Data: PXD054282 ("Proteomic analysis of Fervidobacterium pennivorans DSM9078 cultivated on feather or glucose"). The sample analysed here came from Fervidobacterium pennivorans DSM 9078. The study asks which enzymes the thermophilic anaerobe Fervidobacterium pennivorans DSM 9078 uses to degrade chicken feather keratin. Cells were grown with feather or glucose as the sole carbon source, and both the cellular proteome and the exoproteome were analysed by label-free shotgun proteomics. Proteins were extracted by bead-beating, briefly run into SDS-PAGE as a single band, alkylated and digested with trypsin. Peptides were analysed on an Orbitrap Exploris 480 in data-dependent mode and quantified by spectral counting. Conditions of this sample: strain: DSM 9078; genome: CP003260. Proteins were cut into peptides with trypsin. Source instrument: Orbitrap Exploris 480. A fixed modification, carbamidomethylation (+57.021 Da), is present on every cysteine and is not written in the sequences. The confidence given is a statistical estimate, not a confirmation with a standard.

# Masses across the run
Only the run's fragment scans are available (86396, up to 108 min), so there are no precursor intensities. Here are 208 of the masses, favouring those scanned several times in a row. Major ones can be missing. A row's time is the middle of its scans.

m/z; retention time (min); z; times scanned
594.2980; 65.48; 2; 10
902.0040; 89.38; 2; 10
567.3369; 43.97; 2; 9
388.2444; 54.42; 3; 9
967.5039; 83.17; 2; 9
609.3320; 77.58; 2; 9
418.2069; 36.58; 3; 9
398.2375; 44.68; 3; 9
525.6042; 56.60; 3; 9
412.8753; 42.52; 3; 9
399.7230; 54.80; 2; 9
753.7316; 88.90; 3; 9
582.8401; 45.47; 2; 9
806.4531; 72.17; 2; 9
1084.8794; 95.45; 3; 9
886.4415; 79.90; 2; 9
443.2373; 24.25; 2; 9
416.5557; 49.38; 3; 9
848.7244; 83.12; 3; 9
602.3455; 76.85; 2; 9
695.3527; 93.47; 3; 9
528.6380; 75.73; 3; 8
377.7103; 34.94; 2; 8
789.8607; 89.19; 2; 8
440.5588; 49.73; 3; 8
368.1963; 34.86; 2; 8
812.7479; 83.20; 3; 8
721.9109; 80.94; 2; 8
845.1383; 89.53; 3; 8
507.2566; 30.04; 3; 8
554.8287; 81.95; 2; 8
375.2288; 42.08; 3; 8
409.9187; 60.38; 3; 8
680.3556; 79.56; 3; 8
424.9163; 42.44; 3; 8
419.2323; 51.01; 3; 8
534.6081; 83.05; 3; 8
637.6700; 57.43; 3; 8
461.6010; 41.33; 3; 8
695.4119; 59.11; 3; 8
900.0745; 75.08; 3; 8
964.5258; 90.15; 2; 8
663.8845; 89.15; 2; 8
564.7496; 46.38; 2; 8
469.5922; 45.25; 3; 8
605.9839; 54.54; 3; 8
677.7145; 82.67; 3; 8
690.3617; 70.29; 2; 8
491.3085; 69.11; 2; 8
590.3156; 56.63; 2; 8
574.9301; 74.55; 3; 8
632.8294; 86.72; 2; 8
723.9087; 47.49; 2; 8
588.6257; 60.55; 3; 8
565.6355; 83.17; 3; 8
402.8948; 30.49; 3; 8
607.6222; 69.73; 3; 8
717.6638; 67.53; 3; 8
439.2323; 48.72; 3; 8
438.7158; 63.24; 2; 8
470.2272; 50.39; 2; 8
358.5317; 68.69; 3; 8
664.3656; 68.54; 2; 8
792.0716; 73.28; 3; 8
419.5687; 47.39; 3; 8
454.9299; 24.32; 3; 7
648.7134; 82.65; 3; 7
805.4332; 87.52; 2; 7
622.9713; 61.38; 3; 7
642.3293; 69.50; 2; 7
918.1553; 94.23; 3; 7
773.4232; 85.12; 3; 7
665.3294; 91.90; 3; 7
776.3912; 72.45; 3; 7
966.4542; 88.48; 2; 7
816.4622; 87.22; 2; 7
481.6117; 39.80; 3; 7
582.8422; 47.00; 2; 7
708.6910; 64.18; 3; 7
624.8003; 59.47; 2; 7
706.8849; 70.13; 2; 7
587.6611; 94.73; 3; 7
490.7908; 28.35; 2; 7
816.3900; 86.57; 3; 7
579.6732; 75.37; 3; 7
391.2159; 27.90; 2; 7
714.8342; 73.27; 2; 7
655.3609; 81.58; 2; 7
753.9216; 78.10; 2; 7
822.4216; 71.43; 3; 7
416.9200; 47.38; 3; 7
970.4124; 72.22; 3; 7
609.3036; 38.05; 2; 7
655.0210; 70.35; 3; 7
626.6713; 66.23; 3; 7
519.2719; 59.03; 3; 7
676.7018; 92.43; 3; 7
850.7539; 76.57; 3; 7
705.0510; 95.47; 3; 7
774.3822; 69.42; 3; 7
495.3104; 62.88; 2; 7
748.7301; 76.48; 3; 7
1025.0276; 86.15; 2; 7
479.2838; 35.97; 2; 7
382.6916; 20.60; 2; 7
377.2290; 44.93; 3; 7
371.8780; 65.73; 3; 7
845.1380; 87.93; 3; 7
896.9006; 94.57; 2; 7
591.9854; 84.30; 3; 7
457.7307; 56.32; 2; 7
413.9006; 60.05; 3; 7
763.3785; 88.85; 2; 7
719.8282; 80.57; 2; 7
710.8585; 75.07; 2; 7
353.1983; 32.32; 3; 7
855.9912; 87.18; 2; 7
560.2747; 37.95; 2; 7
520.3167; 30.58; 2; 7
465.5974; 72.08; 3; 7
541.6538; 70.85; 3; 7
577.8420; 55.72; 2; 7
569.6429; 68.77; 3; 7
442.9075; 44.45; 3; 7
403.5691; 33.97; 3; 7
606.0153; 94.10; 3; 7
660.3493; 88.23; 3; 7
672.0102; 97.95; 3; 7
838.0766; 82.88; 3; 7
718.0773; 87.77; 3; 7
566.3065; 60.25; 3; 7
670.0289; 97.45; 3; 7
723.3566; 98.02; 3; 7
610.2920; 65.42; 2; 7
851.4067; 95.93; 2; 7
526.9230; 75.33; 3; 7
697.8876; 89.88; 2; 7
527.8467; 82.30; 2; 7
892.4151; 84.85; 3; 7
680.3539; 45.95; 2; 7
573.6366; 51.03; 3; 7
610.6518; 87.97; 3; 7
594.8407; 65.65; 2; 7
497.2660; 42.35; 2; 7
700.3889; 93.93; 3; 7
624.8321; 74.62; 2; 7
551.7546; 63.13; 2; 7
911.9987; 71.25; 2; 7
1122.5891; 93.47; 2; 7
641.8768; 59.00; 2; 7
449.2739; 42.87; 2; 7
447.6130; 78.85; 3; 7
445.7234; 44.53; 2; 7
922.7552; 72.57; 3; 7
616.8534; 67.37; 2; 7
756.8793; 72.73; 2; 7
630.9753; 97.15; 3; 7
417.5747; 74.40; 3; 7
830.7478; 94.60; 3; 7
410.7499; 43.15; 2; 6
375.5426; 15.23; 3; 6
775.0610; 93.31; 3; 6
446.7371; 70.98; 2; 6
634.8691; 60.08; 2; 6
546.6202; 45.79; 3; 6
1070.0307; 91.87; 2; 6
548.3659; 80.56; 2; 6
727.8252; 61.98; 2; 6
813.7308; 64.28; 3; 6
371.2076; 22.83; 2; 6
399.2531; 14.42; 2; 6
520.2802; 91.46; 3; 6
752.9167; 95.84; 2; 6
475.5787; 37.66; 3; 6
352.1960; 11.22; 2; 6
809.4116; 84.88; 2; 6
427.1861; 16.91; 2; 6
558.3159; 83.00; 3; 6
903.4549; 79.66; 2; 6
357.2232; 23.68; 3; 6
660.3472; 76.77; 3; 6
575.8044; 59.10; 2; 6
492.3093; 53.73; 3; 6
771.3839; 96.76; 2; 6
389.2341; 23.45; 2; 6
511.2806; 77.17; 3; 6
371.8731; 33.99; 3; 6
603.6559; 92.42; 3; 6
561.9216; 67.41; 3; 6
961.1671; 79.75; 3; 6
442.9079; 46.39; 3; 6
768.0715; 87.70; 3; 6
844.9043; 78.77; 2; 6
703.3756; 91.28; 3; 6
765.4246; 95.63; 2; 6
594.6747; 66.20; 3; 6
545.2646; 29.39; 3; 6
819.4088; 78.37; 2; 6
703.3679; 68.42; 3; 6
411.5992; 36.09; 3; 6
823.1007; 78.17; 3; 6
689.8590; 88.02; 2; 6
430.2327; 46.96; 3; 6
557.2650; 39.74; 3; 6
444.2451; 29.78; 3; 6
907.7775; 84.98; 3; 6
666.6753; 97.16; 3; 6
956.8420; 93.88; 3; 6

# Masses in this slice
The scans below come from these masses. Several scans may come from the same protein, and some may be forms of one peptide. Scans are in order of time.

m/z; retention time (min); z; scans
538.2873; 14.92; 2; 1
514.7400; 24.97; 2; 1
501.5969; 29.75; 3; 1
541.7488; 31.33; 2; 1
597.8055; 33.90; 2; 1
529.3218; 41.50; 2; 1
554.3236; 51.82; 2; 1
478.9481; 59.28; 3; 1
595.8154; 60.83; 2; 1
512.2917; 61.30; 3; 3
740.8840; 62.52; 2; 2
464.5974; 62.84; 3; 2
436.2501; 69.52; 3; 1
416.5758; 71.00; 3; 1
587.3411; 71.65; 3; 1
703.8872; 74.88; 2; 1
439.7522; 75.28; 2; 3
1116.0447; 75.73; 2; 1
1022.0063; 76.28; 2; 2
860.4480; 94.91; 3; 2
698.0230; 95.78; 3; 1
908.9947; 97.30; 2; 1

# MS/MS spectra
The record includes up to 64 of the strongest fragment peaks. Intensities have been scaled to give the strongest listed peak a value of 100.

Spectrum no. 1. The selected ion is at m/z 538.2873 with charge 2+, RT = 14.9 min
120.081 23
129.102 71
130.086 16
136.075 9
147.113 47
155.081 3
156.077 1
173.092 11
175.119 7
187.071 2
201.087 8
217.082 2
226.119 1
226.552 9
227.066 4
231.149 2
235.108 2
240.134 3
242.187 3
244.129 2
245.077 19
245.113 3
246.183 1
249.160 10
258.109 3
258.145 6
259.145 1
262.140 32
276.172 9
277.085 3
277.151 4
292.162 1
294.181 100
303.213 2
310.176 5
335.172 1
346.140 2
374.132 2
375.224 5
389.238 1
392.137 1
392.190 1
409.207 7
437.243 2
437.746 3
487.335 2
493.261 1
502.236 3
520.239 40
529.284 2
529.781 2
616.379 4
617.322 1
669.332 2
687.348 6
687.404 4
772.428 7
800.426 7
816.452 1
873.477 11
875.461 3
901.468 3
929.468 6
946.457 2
Annotated peaks: no ion series assigned
Ranked matches: unassigned

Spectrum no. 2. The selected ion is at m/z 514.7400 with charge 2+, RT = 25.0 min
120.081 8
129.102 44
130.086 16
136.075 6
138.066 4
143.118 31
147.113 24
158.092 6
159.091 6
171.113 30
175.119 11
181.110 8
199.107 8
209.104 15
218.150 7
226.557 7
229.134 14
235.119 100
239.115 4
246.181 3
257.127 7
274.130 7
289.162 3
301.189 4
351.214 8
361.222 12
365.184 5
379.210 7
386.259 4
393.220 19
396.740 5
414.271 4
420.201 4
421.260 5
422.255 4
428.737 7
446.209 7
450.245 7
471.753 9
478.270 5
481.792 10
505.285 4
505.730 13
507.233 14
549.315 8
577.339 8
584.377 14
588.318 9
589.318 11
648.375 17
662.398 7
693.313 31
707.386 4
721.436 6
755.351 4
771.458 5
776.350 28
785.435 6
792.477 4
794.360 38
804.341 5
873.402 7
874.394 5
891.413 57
Annotated peaks:
m/z 175.12: y1
m/z 289.16: y3
m/z 420.20: y4
m/z 507.23: y5
m/z 693.31: y6
m/z 794.36: y7
m/z 891.41: y8
m/z 446.21: y8^2
m/z 235.12: b2
m/z 158.09: y1-17
m/z 776.35: y7-18
m/z 873.40: y8-18
m/z 874.39: y8-17
m/z 505.73: precursor-18^2
m/z 199.11: int. PT
m/z 159.09: W immonium
Ranked matches:
1. HPTWSMGGR - 99%
Protein: 1-deoxy-D-xylulose 5-phosphate reductoisomerase (dxr, H9UCY6)
Another precursor seems to contribute: GLAHAVLM(+15.99)AK [z=2] - y1 147.11, b2 171.11, y2 218.15, y3 365.18, b4 379.21, b5 450.25, y4 478.27, b6 549.32, y5 577.34, y6 648.38, b7 662.40, y7 785.44

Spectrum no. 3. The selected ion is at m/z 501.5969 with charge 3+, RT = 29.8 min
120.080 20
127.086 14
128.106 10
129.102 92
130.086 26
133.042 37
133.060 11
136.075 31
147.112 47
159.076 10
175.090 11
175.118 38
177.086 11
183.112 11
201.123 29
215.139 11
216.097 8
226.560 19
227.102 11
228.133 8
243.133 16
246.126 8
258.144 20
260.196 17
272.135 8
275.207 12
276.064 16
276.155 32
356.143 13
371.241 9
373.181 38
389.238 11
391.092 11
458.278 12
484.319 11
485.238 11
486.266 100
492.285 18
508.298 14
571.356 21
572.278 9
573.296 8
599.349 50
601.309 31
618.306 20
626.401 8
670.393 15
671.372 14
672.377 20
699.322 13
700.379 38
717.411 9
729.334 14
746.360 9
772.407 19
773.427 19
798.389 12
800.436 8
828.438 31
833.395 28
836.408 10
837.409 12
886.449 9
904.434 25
Annotated peaks:
m/z 147.11: y1
m/z 276.16: y2
m/z 389.24: y3
m/z 618.31: y5
m/z 746.36: y6
m/z 833.40: y7
m/z 904.43: y8
m/z 373.18: b3
m/z 486.27: b4
m/z 599.35: b5
m/z 670.39: b6
m/z 129.10: y1-18
m/z 130.09: y1-17
m/z 258.14: y2-18
m/z 729.33: y6-17
m/z 571.36: a5
Ranked matches:
1. RSELIASQNDLEK - 75%
2. RSELIASQNDIEK - 25%
Mass alone cannot separate the I and L versions.
Protein: Amidophosphoribosyltransferase (purF, H9UES0)

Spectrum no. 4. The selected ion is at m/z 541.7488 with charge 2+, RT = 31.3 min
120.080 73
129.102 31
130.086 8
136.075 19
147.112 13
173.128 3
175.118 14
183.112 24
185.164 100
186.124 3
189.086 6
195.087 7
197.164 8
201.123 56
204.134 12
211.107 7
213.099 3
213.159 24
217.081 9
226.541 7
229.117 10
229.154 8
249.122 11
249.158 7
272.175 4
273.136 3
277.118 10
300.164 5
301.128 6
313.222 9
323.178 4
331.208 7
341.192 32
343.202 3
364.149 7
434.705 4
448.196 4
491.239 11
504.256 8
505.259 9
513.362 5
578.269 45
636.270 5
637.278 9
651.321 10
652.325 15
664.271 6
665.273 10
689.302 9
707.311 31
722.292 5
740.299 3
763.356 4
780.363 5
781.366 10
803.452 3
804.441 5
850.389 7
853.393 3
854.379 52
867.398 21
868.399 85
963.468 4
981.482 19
Annotated peaks:
m/z 175.12: y1
m/z 331.21: y3
m/z 491.24: y4
m/z 578.27: y5
m/z 707.31: y6
m/z 854.38: y7
m/z 229.12: b2
m/z 689.30: y6-18
m/z 211.11: b2-18
m/z 201.12: a2
m/z 364.15: int. FES
m/z 120.08: F immonium
Ranked matches:
1. EVFESCGVR - 99%
Protein: Amidophosphoribosyltransferase (purF, H9UES0)

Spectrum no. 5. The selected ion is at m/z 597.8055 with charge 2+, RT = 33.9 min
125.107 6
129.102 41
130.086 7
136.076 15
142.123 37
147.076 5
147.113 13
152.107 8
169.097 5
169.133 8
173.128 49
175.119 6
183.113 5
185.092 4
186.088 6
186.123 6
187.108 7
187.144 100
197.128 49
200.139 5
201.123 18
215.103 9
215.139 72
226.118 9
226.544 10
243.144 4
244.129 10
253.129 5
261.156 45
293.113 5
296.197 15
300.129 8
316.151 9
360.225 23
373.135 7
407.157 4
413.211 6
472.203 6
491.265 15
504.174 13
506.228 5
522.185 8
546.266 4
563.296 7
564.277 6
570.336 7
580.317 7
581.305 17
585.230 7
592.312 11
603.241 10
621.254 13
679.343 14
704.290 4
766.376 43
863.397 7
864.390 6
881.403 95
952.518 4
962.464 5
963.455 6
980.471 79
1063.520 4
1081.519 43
Annotated peaks:
m/z 147.11: y1
m/z 261.16: y2
m/z 360.23: y3
m/z 491.27: y4
m/z 592.31: y5
m/z 679.34: y6
m/z 766.38: y7
m/z 881.40: y8
m/z 980.47: y9
m/z 1081.52: y10
m/z 215.14: b2
m/z 129.10: y1-18
m/z 130.09: y1-17
m/z 243.14: y2-18
m/z 244.13: y2-17
m/z 863.40: y8-18
m/z 962.46: y9-18
m/z 197.13: b2-18
m/z 296.20: b3-18
m/z 187.14: a2
m/z 173.13: int. TV-28
m/z 183.11: int. TV-18
m/z 187.11: int. VD-28
m/z 201.12: int. TV
m/z 215.10: int. VD
m/z 316.15: int. TVD
m/z 407.16: int. SSTM
Ranked matches:
1. ITVDSSTMVNK - 99%
Protein: 1-deoxy-D-xylulose 5-phosphate reductoisomerase (dxr, H9UCY6)

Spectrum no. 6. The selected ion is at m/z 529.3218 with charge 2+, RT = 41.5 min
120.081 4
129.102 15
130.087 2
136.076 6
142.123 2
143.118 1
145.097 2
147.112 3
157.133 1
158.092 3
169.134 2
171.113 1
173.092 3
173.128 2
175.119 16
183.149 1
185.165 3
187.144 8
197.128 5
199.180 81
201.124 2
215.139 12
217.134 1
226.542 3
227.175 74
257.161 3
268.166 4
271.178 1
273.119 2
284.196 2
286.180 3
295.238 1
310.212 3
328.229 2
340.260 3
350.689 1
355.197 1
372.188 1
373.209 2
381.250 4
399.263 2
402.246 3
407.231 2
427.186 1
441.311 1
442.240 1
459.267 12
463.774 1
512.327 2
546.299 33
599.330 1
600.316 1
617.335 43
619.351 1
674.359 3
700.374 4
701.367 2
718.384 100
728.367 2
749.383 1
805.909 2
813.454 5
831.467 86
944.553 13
Annotated peaks:
m/z 175.12: y1
m/z 402.25: y4
m/z 459.27: y5
m/z 546.30: y6
m/z 617.34: y7
m/z 718.38: y8
m/z 831.47: y9
m/z 944.55: y10
m/z 227.18: b2
m/z 340.26: b3
m/z 441.31: b4
m/z 158.09: y1-17
m/z 257.16: y2-17
m/z 442.24: y5-17
m/z 599.33: y7-18
m/z 700.37: y8-18
m/z 350.69: y8-18^2
m/z 813.45: y9-18
m/z 407.23: y9-18^2
m/z 463.77: y10-18^2
m/z 199.18: a2
m/z 143.12: int. AV-28
m/z 145.10: int. TA-28
m/z 171.11: int. AV
m/z 173.09: int. TA
m/z 187.14: int. IT-28
m/z 197.13: int. IT-18
m/z 215.14: int. IT
m/z 273.12: int. ASGG
m/z 373.21: int. ITAS
Ranked matches:
1. ILITASGGAVR - 99%
Protein: 1-deoxy-D-xylulose 5-phosphate reductoisomerase (dxr, H9UCY6)

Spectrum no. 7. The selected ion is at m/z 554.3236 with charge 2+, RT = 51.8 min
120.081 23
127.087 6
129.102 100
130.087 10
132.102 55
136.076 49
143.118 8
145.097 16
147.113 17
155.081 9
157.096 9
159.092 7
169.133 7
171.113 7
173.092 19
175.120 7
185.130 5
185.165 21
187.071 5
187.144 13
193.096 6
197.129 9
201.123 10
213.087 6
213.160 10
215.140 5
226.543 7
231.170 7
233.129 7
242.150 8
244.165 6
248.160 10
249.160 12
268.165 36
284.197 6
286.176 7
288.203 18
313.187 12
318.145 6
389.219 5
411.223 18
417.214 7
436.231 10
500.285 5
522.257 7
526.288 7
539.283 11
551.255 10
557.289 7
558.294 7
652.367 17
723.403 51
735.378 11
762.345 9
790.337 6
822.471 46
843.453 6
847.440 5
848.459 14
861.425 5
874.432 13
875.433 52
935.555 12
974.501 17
Annotated peaks:
m/z 147.11: y1
m/z 248.16: y2
m/z 411.22: y3
m/z 539.28: y4
m/z 652.37: y5
m/z 723.40: y6
m/z 822.47: y7
m/z 935.56: y8
m/z 173.09: b2
m/z 286.18: b3
m/z 129.10: y1-18
m/z 130.09: y1-17
m/z 522.26: y4-17
m/z 155.08: b2-18
m/z 268.17: b3-18
m/z 843.45: b8-17
m/z 145.10: a2
m/z 284.20: int. IVA
m/z 313.19: int. ALQ
m/z 136.08: Y immonium
Ranked matches:
1. ATIVALQYTK - 99%
Protein: 1-deoxy-D-xylulose 5-phosphate reductoisomerase (dxr, H9UCY6)

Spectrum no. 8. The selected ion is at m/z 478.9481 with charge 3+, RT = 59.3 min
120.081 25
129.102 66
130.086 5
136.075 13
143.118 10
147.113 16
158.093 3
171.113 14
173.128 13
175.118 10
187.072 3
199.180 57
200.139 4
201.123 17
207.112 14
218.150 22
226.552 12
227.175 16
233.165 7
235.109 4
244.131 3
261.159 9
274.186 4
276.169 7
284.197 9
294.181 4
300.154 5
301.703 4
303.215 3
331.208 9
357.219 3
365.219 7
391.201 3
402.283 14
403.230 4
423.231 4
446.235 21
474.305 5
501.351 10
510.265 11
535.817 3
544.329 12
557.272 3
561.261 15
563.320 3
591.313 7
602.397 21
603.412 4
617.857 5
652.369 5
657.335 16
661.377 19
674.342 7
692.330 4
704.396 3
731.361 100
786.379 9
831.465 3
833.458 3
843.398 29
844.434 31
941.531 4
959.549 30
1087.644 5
Annotated peaks:
m/z 147.11: y1
m/z 303.22: y2
m/z 402.28: y3
m/z 501.35: y4
m/z 602.40: y5
m/z 301.70: y5^2
m/z 959.55: y8
m/z 1087.64: y9
m/z 544.33: y9^2
m/z 617.86: y10^2
m/z 661.38: y11^2
m/z 201.12: b2
m/z 591.31: b5
m/z 704.40: b6
m/z 129.10: y1-18
m/z 130.09: y1-17
m/z 357.22: y6-18^2
m/z 941.53: y8-18
m/z 535.82: y9-17^2
m/z 652.37: y11-18^2
m/z 173.13: a2
m/z 563.32: a5
m/z 120.08: F immonium
Ranked matches:
1. ISFKDIETVVRK - 99%
Protein: 1-deoxy-D-xylulose 5-phosphate reductoisomerase (dxr, H9UCY6)

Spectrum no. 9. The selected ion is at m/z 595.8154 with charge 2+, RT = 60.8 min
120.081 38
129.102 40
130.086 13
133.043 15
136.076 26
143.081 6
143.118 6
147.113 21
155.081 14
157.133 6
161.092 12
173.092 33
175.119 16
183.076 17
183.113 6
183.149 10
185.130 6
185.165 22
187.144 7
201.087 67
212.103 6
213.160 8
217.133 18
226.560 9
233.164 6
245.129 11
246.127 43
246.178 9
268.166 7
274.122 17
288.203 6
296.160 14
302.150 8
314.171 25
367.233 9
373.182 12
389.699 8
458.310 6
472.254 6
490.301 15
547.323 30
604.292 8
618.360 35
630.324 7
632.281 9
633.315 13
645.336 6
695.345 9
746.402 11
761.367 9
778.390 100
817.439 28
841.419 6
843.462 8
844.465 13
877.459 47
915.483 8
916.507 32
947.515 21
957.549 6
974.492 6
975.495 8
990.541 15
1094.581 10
Annotated peaks:
m/z 147.11: y1
m/z 246.18: y2
m/z 490.30: y4
m/z 547.32: y5
m/z 618.36: y6
m/z 778.39: y7
m/z 389.70: y7^2
m/z 877.46: y8
m/z 990.54: y9
m/z 201.09: b2
m/z 314.17: b3
m/z 129.10: y1-18
m/z 130.09: y1-17
m/z 761.37: y7-17
m/z 183.08: b2-18
m/z 296.16: b3-18
m/z 173.09: a2
m/z 155.08: int. GP
m/z 157.13: int. AL-28
m/z 185.13: int. AL
m/z 185.17: int. LV-28
m/z 213.16: int. LV
m/z 217.13: int. PF-28
m/z 245.13: int. PF
m/z 302.15: int. GPF
m/z 120.08: F immonium
m/z 133.04: C(cam) immonium
Ranked matches:
1. EALVCAGPFVK - 99%
Protein: 1-deoxy-D-xylulose 5-phosphate reductoisomerase (dxr, H9UCY6)
Another precursor seems to contribute: CLVAISEEIR [z=2] - y1 175.12, b2 274.12, y2 288.20, y5 633.32, y6 746.40, y7 817.44, y8 916.51

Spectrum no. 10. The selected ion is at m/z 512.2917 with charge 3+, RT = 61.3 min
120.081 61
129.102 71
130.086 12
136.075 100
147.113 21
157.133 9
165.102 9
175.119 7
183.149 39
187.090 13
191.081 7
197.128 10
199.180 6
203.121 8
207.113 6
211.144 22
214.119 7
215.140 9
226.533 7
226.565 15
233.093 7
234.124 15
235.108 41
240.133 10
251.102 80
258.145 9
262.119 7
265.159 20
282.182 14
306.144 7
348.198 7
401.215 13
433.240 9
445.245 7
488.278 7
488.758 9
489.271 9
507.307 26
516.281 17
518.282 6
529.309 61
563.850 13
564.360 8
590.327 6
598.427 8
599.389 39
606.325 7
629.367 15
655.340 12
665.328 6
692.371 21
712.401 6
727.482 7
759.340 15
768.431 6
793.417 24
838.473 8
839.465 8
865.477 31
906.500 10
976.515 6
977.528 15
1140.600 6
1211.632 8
Annotated peaks:
m/z 147.11: y1
m/z 529.31: y4
m/z 265.16: y4^2
m/z 692.37: y5
m/z 793.42: y6
m/z 906.50: y7
m/z 977.53: y8
m/z 489.27: y8^2
m/z 1140.60: y9
m/z 1211.63: y10
m/z 606.33: y10^2
m/z 211.14: b2
m/z 629.37: b6
m/z 129.10: y1-18
m/z 130.09: y1-17
m/z 445.25: y7-17^2
m/z 183.15: a2
m/z 282.18: int. PIA
m/z 306.14: int. AYA
m/z 516.28: int. PIAYA
m/z 136.08: Y immonium
Ranked matches:
1. IPIAYALTYPERK - 99%
Protein: 1-deoxy-D-xylulose 5-phosphate reductoisomerase (dxr, H9UCY6)

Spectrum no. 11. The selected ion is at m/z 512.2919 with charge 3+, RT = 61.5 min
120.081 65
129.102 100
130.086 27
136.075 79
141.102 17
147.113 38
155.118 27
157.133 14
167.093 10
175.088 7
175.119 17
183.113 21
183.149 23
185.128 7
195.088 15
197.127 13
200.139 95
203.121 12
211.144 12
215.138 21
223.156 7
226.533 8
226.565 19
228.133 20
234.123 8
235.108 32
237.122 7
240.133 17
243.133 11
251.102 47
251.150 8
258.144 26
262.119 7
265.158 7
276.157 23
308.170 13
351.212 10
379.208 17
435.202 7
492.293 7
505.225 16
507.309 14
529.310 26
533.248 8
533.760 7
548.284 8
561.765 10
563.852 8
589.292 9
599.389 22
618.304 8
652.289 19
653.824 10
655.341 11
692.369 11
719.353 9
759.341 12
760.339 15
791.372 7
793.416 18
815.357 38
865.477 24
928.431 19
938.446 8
The same precursor as scan 10 and at about the same time. The peaks in common include scan 10's b2, y1, y4, y4^2, y5 and y6.
Annotated peaks:
m/z 147.11: y1
m/z 529.31: y4
m/z 265.16: y4^2
m/z 692.37: y5
m/z 793.42: y6
m/z 211.14: b2
m/z 129.10: y1-18
m/z 130.09: y1-17
m/z 183.15: a2
m/z 136.08: Y immonium
Ranked matches:
1. IPIAYALTYPERK - 90%
Protein: 1-deoxy-D-xylulose 5-phosphate reductoisomerase (dxr, H9UCY6)

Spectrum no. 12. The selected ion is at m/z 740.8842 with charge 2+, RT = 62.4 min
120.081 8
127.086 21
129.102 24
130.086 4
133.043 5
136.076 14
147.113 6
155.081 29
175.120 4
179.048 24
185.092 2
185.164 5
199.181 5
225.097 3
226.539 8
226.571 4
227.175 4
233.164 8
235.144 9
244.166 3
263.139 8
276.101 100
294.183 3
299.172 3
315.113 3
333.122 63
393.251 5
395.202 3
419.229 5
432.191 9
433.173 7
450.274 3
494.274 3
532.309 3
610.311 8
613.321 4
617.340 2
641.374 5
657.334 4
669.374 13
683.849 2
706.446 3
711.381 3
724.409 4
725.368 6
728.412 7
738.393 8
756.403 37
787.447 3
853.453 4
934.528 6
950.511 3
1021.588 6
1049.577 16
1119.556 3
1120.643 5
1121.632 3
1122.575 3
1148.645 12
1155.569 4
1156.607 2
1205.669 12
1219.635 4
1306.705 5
Annotated peaks:
m/z 179.05: y1
m/z 276.10: y2
m/z 333.12: y3
m/z 432.19: y4
m/z 725.37: y7
m/z 1119.56: y11
m/z 263.14: b2
m/z 419.23: b4
m/z 532.31: b5
m/z 669.37: b6
m/z 756.40: b7
m/z 853.45: b8
m/z 950.51: b9
m/z 1049.58: b10
m/z 1148.65: b11
m/z 1205.67: b12
m/z 315.11: y3-18
m/z 738.39: b7-18
m/z 235.14: a2
m/z 641.37: a6
m/z 728.41: a7
m/z 1021.59: a10
m/z 1120.64: a11
m/z 127.09: int. GP-28
m/z 155.08: int. GP
m/z 185.09: int. SP
m/z 225.10: int. HS
m/z 294.18: int. PPV
m/z 393.25: int. PPVV
m/z 395.20: int. GIHS
m/z 450.27: int. PPVVG
m/z 133.04: C(cam) immonium
m/z 136.08: Y immonium
Ranked matches:
1. VYVGIHSPPVVGPC - 99%
Protein: Amidophosphoribosyltransferase (purF, H9UES0)

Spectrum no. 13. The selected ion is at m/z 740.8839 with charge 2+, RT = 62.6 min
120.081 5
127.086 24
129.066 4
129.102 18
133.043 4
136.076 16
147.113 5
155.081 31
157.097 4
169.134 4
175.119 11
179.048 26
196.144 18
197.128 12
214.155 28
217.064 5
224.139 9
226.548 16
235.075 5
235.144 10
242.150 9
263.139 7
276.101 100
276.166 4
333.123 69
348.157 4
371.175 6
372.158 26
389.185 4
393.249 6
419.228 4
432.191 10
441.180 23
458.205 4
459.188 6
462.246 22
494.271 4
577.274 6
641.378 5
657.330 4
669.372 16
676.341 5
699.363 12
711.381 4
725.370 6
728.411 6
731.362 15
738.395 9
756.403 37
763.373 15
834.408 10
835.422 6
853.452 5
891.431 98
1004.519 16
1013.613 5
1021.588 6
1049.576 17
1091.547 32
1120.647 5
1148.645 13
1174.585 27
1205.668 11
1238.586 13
The same precursor as scan 12 and at about the same time. Shared peaks include scan 12's b10, b11, b12, y1, y2, y3, y4 and y7.
Annotated peaks:
m/z 179.05: y1
m/z 276.10: y2
m/z 333.12: y3
m/z 432.19: y4
m/z 725.37: y7
m/z 263.14: b2
m/z 419.23: b4
m/z 669.37: b6
m/z 756.40: b7
m/z 853.45: b8
m/z 1049.58: b10
m/z 1148.65: b11
m/z 1205.67: b12
m/z 738.40: b7-18
m/z 235.14: a2
m/z 641.38: a6
m/z 728.41: a7
m/z 1021.59: a10
m/z 1120.65: a11
m/z 393.25: int. PPVV
m/z 133.04: C(cam) immonium
m/z 136.08: Y immonium
Ranked matches:
1. VYVGIHSPPVVGPC - 99%
Protein: Amidophosphoribosyltransferase (purF, H9UES0)

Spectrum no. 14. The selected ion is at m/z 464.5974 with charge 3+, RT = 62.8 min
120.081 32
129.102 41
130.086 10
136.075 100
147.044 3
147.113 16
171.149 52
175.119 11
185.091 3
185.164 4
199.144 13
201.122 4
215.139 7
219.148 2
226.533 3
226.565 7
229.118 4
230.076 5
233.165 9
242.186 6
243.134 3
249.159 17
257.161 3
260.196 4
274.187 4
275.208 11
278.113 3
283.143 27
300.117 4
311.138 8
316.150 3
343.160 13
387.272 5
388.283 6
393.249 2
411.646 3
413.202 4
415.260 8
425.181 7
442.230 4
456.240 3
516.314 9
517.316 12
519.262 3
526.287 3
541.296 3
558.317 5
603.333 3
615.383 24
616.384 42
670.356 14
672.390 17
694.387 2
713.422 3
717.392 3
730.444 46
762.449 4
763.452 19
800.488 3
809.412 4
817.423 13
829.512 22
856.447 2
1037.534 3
Annotated peaks:
m/z 147.11: y1
m/z 260.20: y2
m/z 672.39: y6
m/z 800.49: y7
m/z 558.32: y10^2
m/z 129.10: y1-18
m/z 130.09: y1-17
m/z 242.19: y2-18
m/z 249.16: a2
m/z 300.12: int. PSD
m/z 316.15: int. ISD
m/z 413.20: int. PSDI
m/z 526.29: int. PSDIL
m/z 136.08: Y immonium
Ranked matches:
1. YISDLKPSDILK - 90%
Protein: 1-deoxy-D-xylulose 5-phosphate reductoisomerase (dxr, H9UCY6)
Another precursor seems to contribute: YFVELVR [z=2] - y1 175.12, y2 274.19, b2 311.14, y3 387.27, y4 516.31, y5 615.38, y6 762.45

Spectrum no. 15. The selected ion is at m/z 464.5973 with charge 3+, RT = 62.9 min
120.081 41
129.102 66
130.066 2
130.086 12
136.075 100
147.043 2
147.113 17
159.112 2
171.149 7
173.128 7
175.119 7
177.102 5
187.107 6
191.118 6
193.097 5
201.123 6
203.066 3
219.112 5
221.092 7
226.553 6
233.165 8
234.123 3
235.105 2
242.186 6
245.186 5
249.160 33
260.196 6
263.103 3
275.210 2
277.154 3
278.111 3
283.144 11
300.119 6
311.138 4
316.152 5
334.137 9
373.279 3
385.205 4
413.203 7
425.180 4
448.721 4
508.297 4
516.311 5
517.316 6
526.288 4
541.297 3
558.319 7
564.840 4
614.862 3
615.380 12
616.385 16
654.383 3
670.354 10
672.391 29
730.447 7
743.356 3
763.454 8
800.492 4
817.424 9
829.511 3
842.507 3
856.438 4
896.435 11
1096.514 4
The same precursor as scan 14 and at about the same time. Shared peaks include scan 14's y1, y2, y6, y7 and y10^2.
Annotated peaks:
m/z 147.11: y1
m/z 260.20: y2
m/z 373.28: y3
m/z 672.39: y6
m/z 800.49: y7
m/z 558.32: y10^2
m/z 614.86: y11^2
m/z 277.15: b2
m/z 129.10: y1-18
m/z 130.09: y1-17
m/z 242.19: y2-18
m/z 654.38: y6-18
m/z 249.16: a2
m/z 300.12: int. PSD
m/z 316.15: int. ISD
m/z 413.20: int. PSDI
m/z 526.29: int. PSDIL
m/z 136.08: Y immonium
Ranked matches:
1. YISDLKPSDILK - 99%
Protein: 1-deoxy-D-xylulose 5-phosphate reductoisomerase (dxr, H9UCY6)

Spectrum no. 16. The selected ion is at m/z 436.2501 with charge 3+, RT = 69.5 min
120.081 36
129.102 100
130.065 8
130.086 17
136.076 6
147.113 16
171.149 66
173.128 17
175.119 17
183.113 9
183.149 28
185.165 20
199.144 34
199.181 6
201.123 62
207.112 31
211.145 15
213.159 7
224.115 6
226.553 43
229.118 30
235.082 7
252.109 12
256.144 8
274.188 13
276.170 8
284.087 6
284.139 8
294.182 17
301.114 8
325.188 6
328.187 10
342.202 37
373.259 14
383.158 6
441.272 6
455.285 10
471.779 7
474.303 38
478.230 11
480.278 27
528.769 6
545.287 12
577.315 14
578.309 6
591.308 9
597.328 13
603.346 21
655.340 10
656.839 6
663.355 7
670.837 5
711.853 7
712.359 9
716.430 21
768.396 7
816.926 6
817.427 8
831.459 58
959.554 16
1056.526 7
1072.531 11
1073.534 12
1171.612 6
Relative to scan 8, the neutral mass is about 128.09 Da lighter. The peaks in common include that scan's b2 and b5. Shifted by that mass: that scan's y2 to 175.12 (y1 here), y3 to 274.19 (y2 here), y4 to 373.26 (y3 here), y5 to 474.30 (y4 here), y8 to 831.46 (y7 here).
Annotated peaks:
m/z 175.12: y1
m/z 274.19: y2
m/z 373.26: y3
m/z 474.30: y4
m/z 603.35: y5
m/z 716.43: y6
m/z 831.46: y7
m/z 959.55: y8
m/z 480.28: y8^2
m/z 597.33: y10^2
m/z 201.12: b2
m/z 591.31: b5
m/z 183.11: b2-18
m/z 173.13: a2
m/z 478.23: int. SFKD
m/z 120.08: F immonium
Ranked matches:
1. ISFKDIETVVR - 99%
Protein: 1-deoxy-D-xylulose 5-phosphate reductoisomerase (dxr, H9UCY6)

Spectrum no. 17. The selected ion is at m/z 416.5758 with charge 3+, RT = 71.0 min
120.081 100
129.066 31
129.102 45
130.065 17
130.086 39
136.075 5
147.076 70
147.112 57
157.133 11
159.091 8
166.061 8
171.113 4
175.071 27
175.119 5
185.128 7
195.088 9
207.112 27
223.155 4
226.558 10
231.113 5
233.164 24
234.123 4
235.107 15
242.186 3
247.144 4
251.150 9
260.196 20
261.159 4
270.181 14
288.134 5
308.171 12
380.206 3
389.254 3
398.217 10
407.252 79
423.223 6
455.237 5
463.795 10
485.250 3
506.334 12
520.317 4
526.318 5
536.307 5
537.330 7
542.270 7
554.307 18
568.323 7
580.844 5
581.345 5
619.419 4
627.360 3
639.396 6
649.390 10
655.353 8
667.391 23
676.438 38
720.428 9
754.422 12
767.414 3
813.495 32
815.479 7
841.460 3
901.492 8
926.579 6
Annotated peaks:
m/z 147.11: y1
m/z 260.20: y2
m/z 506.33: y4
m/z 619.42: y5
m/z 676.44: y6
m/z 813.50: y7
m/z 407.25: y7^2
m/z 926.58: y8
m/z 463.80: y8^2
m/z 537.33: y9^2
m/z 580.84: y10^2
m/z 175.07: b2
m/z 841.46: b8
m/z 129.10: y1-18
m/z 130.09: y1-17
m/z 242.19: y2-18
m/z 389.25: y3-18
m/z 147.08: a2
m/z 171.11: int. GI
m/z 195.09: int. HG
m/z 207.11: int. SF-28
m/z 223.16: int. IH-28
m/z 233.16: int. FI-28
m/z 235.11: int. SF
m/z 247.14: int. VF
m/z 251.15: int. IH
m/z 261.16: int. FI
m/z 270.18: int. GIV
m/z 308.17: int. IHG
m/z 398.22: int. FIH
m/z 455.24: int. FIHG
m/z 485.25: int. SFIH
m/z 120.08: F immonium
m/z 581.35: y10^2 13C
Ranked matches:
1. SSFIHGIVFLK - 99%
Protein: 1-deoxy-D-xylulose 5-phosphate reductoisomerase (dxr, H9UCY6)

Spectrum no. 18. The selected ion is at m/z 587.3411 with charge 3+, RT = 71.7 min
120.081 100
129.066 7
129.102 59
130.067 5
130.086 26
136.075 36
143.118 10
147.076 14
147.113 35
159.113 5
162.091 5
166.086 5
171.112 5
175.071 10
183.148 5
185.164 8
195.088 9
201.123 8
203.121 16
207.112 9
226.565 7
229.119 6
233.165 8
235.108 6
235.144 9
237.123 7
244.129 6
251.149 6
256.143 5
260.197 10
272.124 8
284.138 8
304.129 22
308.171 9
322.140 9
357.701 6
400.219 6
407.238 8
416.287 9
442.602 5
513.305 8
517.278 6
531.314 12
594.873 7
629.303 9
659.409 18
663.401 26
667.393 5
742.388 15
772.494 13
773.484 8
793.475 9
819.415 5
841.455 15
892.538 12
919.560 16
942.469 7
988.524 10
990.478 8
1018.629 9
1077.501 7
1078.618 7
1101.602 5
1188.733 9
Compared with scan 17, this peptide measures about 512.30 Da heavier. Shared peaks include that scan's b2, b8, y1 and y2. Moved by the same mass, divided by the ion's charge: scan 17's y4 to 1018.63 (y9 here), y6 to 1188.73 (y11 here), y7^2 to 663.40 (y12^2 here), y9^2 to 793.48 (y14^2 here).
Annotated peaks:
m/z 147.11: y1
m/z 260.20: y2
m/z 416.29: y4
m/z 531.31: y5
m/z 659.41: y6
m/z 772.49: y7
m/z 919.56: y8
m/z 1018.63: y9
m/z 1188.73: y11
m/z 594.87: y11^2
m/z 663.40: y12^2
m/z 793.48: y14^2
m/z 175.07: b2
m/z 322.14: b3
m/z 629.30: b6
m/z 742.39: b7
m/z 841.46: b8
m/z 988.52: b9
m/z 1101.60: b10
m/z 129.10: y1-18
m/z 130.09: y1-17
m/z 513.31: y5-18
m/z 304.13: b3-18
m/z 147.08: a2
m/z 143.12: int. GI-28
m/z 171.11: int. GI
m/z 195.09: int. HG
m/z 207.11: int. SF-28
m/z 235.11: int. SF
m/z 244.13: int. KD
m/z 251.15: int. IH
m/z 272.12: int. DGV
m/z 308.17: int. IHG
m/z 400.22: int. KDGV
m/z 407.24: int. HGIV
m/z 120.08: F immonium
Ranked matches:
1. SSFIHGIVFLKDGVIK - 99%
Protein: 1-deoxy-D-xylulose 5-phosphate reductoisomerase (dxr, H9UCY6)

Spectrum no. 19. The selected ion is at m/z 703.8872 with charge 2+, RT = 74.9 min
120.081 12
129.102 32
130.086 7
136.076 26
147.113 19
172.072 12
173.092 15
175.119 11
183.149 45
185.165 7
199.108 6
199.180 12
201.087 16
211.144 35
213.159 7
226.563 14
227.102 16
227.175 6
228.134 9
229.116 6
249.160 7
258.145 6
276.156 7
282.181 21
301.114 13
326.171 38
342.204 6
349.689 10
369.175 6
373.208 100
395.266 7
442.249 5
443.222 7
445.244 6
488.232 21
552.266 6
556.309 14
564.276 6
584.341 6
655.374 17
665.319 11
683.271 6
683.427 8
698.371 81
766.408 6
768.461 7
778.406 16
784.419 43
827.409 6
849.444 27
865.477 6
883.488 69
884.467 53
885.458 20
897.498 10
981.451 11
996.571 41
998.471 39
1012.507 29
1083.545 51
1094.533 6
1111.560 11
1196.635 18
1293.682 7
Compared with scan 10, the neutral mass is about 128.09 Da lighter. Recurring here: scan 10's b2. Shifted by that mass: scan 10's y5 to 564.28 (y4 here), y6 to 665.32 (y5 here), y7 to 778.41 (y6 here), y8 to 849.44 (y7 here), y9 to 1012.51 (y8 here).
Annotated peaks:
m/z 175.12: y1
m/z 564.28: y4
m/z 665.32: y5
m/z 778.41: y6
m/z 849.44: y7
m/z 1012.51: y8
m/z 1083.55: y9
m/z 1196.64: y10
m/z 1293.68: y11
m/z 211.14: b2
m/z 395.27: b4
m/z 183.15: a2
m/z 282.18: int. PIA
m/z 445.24: int. PIAY
m/z 136.08: Y immonium
Ranked matches:
1. IPIAYALTYPER - 99%
Protein: 1-deoxy-D-xylulose 5-phosphate reductoisomerase (dxr, H9UCY6)
Another precursor seems to contribute: AEGGKLVEVLINGEPIDPEK [z=3] - y1 147.11, b2 201.09, y2 276.16, y3 373.21, b5 443.22, y4 488.23, b6 556.31, b7 655.37, y6 698.37, b8 784.42, y7 827.41, b9 883.49, b10 996.57, y9 998.47, y10 1111.56

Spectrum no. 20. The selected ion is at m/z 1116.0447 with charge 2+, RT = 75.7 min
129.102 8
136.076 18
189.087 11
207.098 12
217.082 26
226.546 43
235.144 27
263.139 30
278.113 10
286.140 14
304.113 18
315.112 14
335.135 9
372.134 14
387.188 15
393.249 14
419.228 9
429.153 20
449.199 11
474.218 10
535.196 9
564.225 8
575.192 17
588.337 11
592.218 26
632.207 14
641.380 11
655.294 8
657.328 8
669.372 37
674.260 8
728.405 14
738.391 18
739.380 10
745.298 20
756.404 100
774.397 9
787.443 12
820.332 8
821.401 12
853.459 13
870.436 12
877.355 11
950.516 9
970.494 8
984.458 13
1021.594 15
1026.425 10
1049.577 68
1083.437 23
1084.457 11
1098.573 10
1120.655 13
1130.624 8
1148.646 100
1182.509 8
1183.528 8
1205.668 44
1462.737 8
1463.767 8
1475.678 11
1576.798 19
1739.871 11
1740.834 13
Against scan 12, this peptide measures about 750.32 Da heavier. Shared peaks include scan 12's b4, b6, b7, b8, b9, b10, b11 and b12. Shifted by that mass: that scan's y2 to 1026.43 (y9 here), y3 to 1083.44 (y10 here), y4 to 1182.51 (y11 here), y7 to 1475.68 (y14 here).
Annotated peaks:
m/z 207.10: y2
m/z 655.29: y6
m/z 1026.43: y9
m/z 1083.44: y10
m/z 1182.51: y11
m/z 1475.68: y14
m/z 263.14: b2
m/z 419.23: b4
m/z 669.37: b6
m/z 756.40: b7
m/z 853.46: b8
m/z 950.52: b9
m/z 1049.58: b10
m/z 1148.65: b11
m/z 1205.67: b12
m/z 1462.74: b14
m/z 1576.80: b15
m/z 1739.87: b16
m/z 870.44: b16^2
m/z 189.09: y2-18
m/z 304.11: y3-18
m/z 474.22: y5-18
m/z 738.39: b7-18
m/z 1130.62: b11-18
m/z 235.14: a2
m/z 641.38: a6
m/z 728.41: a7
m/z 1120.66: a11
m/z 217.08: int. DT
m/z 278.11: int. NY
m/z 286.14: int. GID
m/z 315.11: int. GPC
m/z 335.14: int. NYG
m/z 372.13: int. PCN
m/z 387.19: int. GIDT
m/z 393.25: int. PPVV
m/z 429.15: int. GPCN
m/z 535.20: int. PCNY
m/z 592.22: int. PCNYG
m/z 136.08: Y immonium
Ranked matches:
1. VYVGIHSPPVVGPCNYGIDTS - 99%
Protein: Amidophosphoribosyltransferase (purF, H9UES0)

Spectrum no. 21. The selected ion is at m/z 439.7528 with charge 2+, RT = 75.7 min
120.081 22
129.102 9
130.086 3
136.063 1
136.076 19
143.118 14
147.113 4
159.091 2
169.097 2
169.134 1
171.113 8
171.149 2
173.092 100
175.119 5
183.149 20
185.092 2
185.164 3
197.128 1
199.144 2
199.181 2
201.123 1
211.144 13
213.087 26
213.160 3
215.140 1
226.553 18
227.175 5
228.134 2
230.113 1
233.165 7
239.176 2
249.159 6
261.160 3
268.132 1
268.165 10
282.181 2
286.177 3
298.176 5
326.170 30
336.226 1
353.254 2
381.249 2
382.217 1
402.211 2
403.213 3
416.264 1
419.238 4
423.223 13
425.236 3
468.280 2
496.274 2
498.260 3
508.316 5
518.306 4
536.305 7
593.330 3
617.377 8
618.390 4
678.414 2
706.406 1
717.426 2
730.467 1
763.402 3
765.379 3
Annotated peaks: no ion series assigned
Ranked matches: not identified

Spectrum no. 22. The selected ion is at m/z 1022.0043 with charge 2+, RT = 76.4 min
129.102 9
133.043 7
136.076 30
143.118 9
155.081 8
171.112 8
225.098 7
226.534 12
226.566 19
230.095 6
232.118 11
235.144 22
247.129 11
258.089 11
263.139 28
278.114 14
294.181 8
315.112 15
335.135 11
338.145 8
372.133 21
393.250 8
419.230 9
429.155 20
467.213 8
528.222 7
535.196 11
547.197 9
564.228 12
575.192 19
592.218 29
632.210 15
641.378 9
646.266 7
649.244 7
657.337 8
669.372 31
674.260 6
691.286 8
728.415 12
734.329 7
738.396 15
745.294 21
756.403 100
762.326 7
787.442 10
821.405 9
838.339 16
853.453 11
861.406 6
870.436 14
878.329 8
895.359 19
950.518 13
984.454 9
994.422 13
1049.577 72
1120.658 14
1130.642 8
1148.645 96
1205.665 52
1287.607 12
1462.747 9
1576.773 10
Against scan 20, the neutral mass is about 188.08 Da lighter. The peaks in common include that scan's b7, b8, b9, b10, b11, b12, b14 and b16^2. Moved by the same mass: that scan's y6 to 467.21 (y4 here), y9 to 838.34 (y7 here), y10 to 895.36 (y8 here), y11 to 994.42 (y9 here), y14 to 1287.61 (y12 here).
Annotated peaks:
m/z 247.13: y2
m/z 467.21: y4
m/z 838.34: y7
m/z 895.36: y8
m/z 994.42: y9
m/z 1287.61: y12
m/z 263.14: b2
m/z 419.23: b4
m/z 669.37: b6
m/z 756.40: b7
m/z 853.45: b8
m/z 950.52: b9
m/z 1049.58: b10
m/z 1148.65: b11
m/z 1205.67: b12
m/z 1462.75: b14
m/z 870.44: b16^2
m/z 564.23: y5-17
m/z 878.33: y8-17
m/z 738.40: b7-18
m/z 1130.64: b11-18
m/z 235.14: a2
m/z 641.38: a6
m/z 1120.66: a11
m/z 143.12: int. GI-28
m/z 155.08: int. GP
m/z 171.11: int. GI
m/z 225.10: int. HS
m/z 230.10: int. PC-28
m/z 258.09: int. PC
m/z 278.11: int. NY
m/z 294.18: int. PPV
m/z 315.11: int. GPC
m/z 335.14: int. NYG
m/z 372.13: int. PCN
m/z 393.25: int. PPVV
m/z 429.16: int. GPCN
m/z 535.20: int. PCNY
m/z 592.22: int. PCNYG
m/z 133.04: C(cam) immonium
m/z 136.08: Y immonium
Ranked matches:
1. VYVGIHSPPVVGPCNYGID - 99%
Protein: Amidophosphoribosyltransferase (purF, H9UES0)

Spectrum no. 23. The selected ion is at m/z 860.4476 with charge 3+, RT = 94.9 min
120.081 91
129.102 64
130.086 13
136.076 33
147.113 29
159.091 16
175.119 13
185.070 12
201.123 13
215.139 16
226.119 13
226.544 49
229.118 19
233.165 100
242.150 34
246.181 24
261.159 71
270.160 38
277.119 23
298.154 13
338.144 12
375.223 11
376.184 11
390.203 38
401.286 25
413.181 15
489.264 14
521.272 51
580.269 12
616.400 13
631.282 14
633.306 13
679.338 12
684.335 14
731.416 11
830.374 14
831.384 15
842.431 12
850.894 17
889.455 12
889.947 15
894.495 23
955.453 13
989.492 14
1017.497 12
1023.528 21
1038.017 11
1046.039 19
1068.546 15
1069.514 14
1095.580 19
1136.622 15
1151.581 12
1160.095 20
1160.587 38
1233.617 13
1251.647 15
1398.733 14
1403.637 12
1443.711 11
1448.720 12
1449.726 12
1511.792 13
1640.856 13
Annotated peaks:
m/z 147.11: y1
m/z 246.18: y2
m/z 375.22: y3
m/z 616.40: y5
m/z 731.42: y6
m/z 894.50: y7
m/z 1023.53: y8
m/z 1136.62: y9
m/z 1251.65: y10
m/z 1398.73: y11
m/z 1511.79: y12
m/z 1640.86: y13
m/z 889.46: y14^2
m/z 989.49: y16^2
m/z 1046.04: y17^2
m/z 1095.58: y18^2
m/z 1160.10: y19^2
m/z 1233.62: y20^2
m/z 261.16: b2
m/z 390.20: b3
m/z 489.26: b4
m/z 1068.55: b9
m/z 1443.71: b12
m/z 129.10: y1-18
m/z 130.09: y1-17
m/z 1151.58: y19-17^2
m/z 1038.02: b17-17^2
m/z 233.17: a2
m/z 201.12: int. EV-28
m/z 229.12: int. EV
m/z 277.12: int. FE
m/z 338.14: int. EAH
m/z 376.18: int. FEV
m/z 120.08: F immonium
m/z 136.08: Y immonium
m/z 1160.59: y19^2 13C
Ranked matches:
1. LFEVIEAHELFDLEYDKIEVK - 99%
Protein: 1-deoxy-D-xylulose 5-phosphate reductoisomerase (dxr, H9UCY6)

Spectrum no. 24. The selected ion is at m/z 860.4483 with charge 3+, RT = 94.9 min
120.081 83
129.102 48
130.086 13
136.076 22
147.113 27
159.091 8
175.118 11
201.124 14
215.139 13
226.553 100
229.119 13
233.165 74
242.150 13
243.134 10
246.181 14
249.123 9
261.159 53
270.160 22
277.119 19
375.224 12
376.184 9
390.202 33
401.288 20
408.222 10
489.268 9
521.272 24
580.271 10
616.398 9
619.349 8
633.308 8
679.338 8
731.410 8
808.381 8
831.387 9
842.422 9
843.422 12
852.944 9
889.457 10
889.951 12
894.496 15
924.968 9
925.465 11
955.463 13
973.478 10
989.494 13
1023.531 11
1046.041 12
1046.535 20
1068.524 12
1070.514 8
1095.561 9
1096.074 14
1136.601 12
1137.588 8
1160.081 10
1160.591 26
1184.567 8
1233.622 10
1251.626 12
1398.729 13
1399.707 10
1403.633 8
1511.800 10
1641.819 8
The same precursor as scan 23 and at about the same time. The peaks in common include that scan's y11, y12, y14^2, y16^2, y17^2, y18^2, y19^2 and y20^2.
Annotated peaks:
m/z 147.11: y1
m/z 246.18: y2
m/z 375.22: y3
m/z 616.40: y5
m/z 894.50: y7
m/z 1023.53: y8
m/z 1136.60: y9
m/z 1251.63: y10
m/z 1398.73: y11
m/z 1511.80: y12
m/z 889.46: y14^2
m/z 989.49: y16^2
m/z 1046.04: y17^2
m/z 1095.56: y18^2
m/z 1160.08: y19^2
m/z 1233.62: y20^2
m/z 261.16: b2
m/z 390.20: b3
m/z 489.27: b4
m/z 731.41: b6
m/z 1068.52: b9
m/z 843.42: b14^2
m/z 924.97: b15^2
m/z 1046.54: b17^2
m/z 129.10: y1-18
m/z 130.09: y1-17
m/z 973.48: b16-18^2
m/z 233.17: a2
m/z 201.12: int. EV-28
m/z 215.14: int. IE-28
m/z 229.12: int. EV
m/z 243.13: int. IE
m/z 249.12: int. FE-28
m/z 277.12: int. FE
m/z 376.18: int. FEV
m/z 120.08: F immonium
m/z 136.08: Y immonium
m/z 889.95: y14^2 13C
m/z 925.47: b15^2 13C
m/z 1160.59: y19^2 13C
Ranked matches:
1. LFEVIEAHELFDLEYDKIEVK - 99%
Protein: 1-deoxy-D-xylulose 5-phosphate reductoisomerase (dxr, H9UCY6)

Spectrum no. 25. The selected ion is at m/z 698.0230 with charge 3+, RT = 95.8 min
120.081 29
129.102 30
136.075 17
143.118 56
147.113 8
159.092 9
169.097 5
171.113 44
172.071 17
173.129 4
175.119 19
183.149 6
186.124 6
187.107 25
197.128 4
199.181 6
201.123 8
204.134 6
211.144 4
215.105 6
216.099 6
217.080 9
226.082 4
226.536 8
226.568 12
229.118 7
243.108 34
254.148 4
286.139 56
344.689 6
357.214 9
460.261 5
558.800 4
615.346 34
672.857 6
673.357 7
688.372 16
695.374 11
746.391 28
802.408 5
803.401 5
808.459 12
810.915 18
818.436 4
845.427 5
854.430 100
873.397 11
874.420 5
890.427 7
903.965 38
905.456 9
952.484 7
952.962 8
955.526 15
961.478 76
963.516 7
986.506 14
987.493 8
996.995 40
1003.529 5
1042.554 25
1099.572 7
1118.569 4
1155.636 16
Annotated peaks:
m/z 175.12: y1
m/z 460.26: y3
m/z 688.37: y5
m/z 344.69: y5^2
m/z 803.40: y6
m/z 890.43: y7
m/z 558.80: y9^2
m/z 615.35: y10^2
m/z 672.86: y11^2
m/z 746.39: y12^2
m/z 810.92: y13^2
m/z 854.43: y14^2
m/z 903.97: y15^2
m/z 961.48: y16^2
m/z 997.00: y17^2
m/z 171.11: b2
m/z 286.14: b3
m/z 873.40: y7-17
m/z 1099.57: y9-17
m/z 802.41: y13-17^2
m/z 845.43: y14-18^2
m/z 952.96: y16-17^2
m/z 143.12: a2
m/z 169.10: int. VS-18
m/z 173.13: int. LS-28
m/z 187.11: int. VS
m/z 201.12: int. LS
m/z 217.08: int. SE
m/z 229.12: int. DL
m/z 120.08: F immonium
m/z 673.36: y11^2 13C
Ranked matches:
1. VADVSEFDLLLSDVERER - 99%
Protein: 1-deoxy-D-xylulose 5-phosphate reductoisomerase (dxr, H9UCY6)

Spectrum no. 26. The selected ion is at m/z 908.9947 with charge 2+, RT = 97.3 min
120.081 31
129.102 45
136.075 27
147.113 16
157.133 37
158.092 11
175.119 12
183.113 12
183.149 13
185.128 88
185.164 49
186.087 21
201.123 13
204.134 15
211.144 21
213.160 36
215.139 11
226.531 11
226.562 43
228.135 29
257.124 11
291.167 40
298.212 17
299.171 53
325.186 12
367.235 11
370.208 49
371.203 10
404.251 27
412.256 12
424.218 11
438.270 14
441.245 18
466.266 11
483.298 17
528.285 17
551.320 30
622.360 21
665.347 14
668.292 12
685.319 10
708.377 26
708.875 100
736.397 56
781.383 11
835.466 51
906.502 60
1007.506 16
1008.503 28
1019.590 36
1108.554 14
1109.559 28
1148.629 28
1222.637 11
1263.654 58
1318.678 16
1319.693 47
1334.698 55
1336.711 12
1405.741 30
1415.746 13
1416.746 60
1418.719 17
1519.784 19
Annotated peaks:
m/z 147.11: y1
m/z 204.13: y2
m/z 291.17: y3
m/z 404.25: y4
m/z 551.32: y5
m/z 622.36: y6
m/z 736.40: y7
m/z 835.47: y8
m/z 906.50: y9
m/z 1019.59: y10
m/z 1148.63: y11
m/z 1263.65: y12
m/z 1334.70: y13
m/z 1405.74: y14
m/z 1519.78: y15
m/z 185.13: b2
m/z 298.21: b3
m/z 412.26: b4
m/z 483.30: b5
m/z 129.10: y1-18
m/z 466.27: b5-17
m/z 781.38: b8-17
m/z 157.13: a2
m/z 158.09: int. NA-28
m/z 183.11: int. LS-18
m/z 186.09: int. NA
m/z 201.12: int. LS
m/z 228.14: int. LN
m/z 257.12: int. NAA
m/z 299.17: int. ALN
m/z 370.21: int. ALNA
m/z 120.08: F immonium
Ranked matches:
1. IALNAADELAVNAFLSGK - 99%
Protein: 1-deoxy-D-xylulose 5-phosphate reductoisomerase (dxr, H9UCY6)

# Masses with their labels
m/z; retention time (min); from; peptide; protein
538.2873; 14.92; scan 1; unknown; -
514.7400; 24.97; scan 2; HPTWSMGGR; dxr
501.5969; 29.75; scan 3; RSELIASQNDLEK (I or L uncertain); purF
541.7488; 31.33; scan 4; EVFESCGVR; purF
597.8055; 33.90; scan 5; ITVDSSTMVNK; dxr
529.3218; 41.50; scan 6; ILITASGGAVR; dxr
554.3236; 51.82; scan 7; ATIVALQYTK; dxr
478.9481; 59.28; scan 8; ISFKDIETVVRK; dxr
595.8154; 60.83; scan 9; EALVCAGPFVK; dxr
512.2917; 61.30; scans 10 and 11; IPIAYALTYPERK; dxr
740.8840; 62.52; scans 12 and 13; VYVGIHSPPVVGPC; purF
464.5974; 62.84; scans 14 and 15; YISDLKPSDILK; dxr
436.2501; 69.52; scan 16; ISFKDIETVVR; dxr
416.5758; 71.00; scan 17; SSFIHGIVFLK; dxr
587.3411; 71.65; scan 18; SSFIHGIVFLKDGVIK; dxr
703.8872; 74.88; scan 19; IPIAYALTYPER; dxr
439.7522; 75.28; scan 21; unknown; -
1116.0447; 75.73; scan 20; VYVGIHSPPVVGPCNYGIDTS; purF
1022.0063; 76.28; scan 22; VYVGIHSPPVVGPCNYGID; purF
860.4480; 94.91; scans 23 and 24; LFEVIEAHELFDLEYDKIEVK; dxr
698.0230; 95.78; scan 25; VADVSEFDLLLSDVERER; dxr
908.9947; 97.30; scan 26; IALNAADELAVNAFLSGK; dxr

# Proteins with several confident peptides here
- Scans 2, 5, 6, 7, 8, 9, 10, 11, 14, 15, 16, 17, 18, 19, 23, 24, 25 and 26: 15 peptides of 1-deoxy-D-xylulose 5-phosphate reductoisomerase (dxr, H9UCY6). These scans cover residues 98-107, 115-125, 156-166, 172-224, 228-243, 253-265, 270-287 and 308-337 of its 376 residues.
- Scans 3, 4, 12, 13, 20 and 22: 5 peptides of Amidophosphoribosyltransferase (purF, H9UES0). These scans cover residues 360-380, 382-394 and 414-422 of its 435 residues.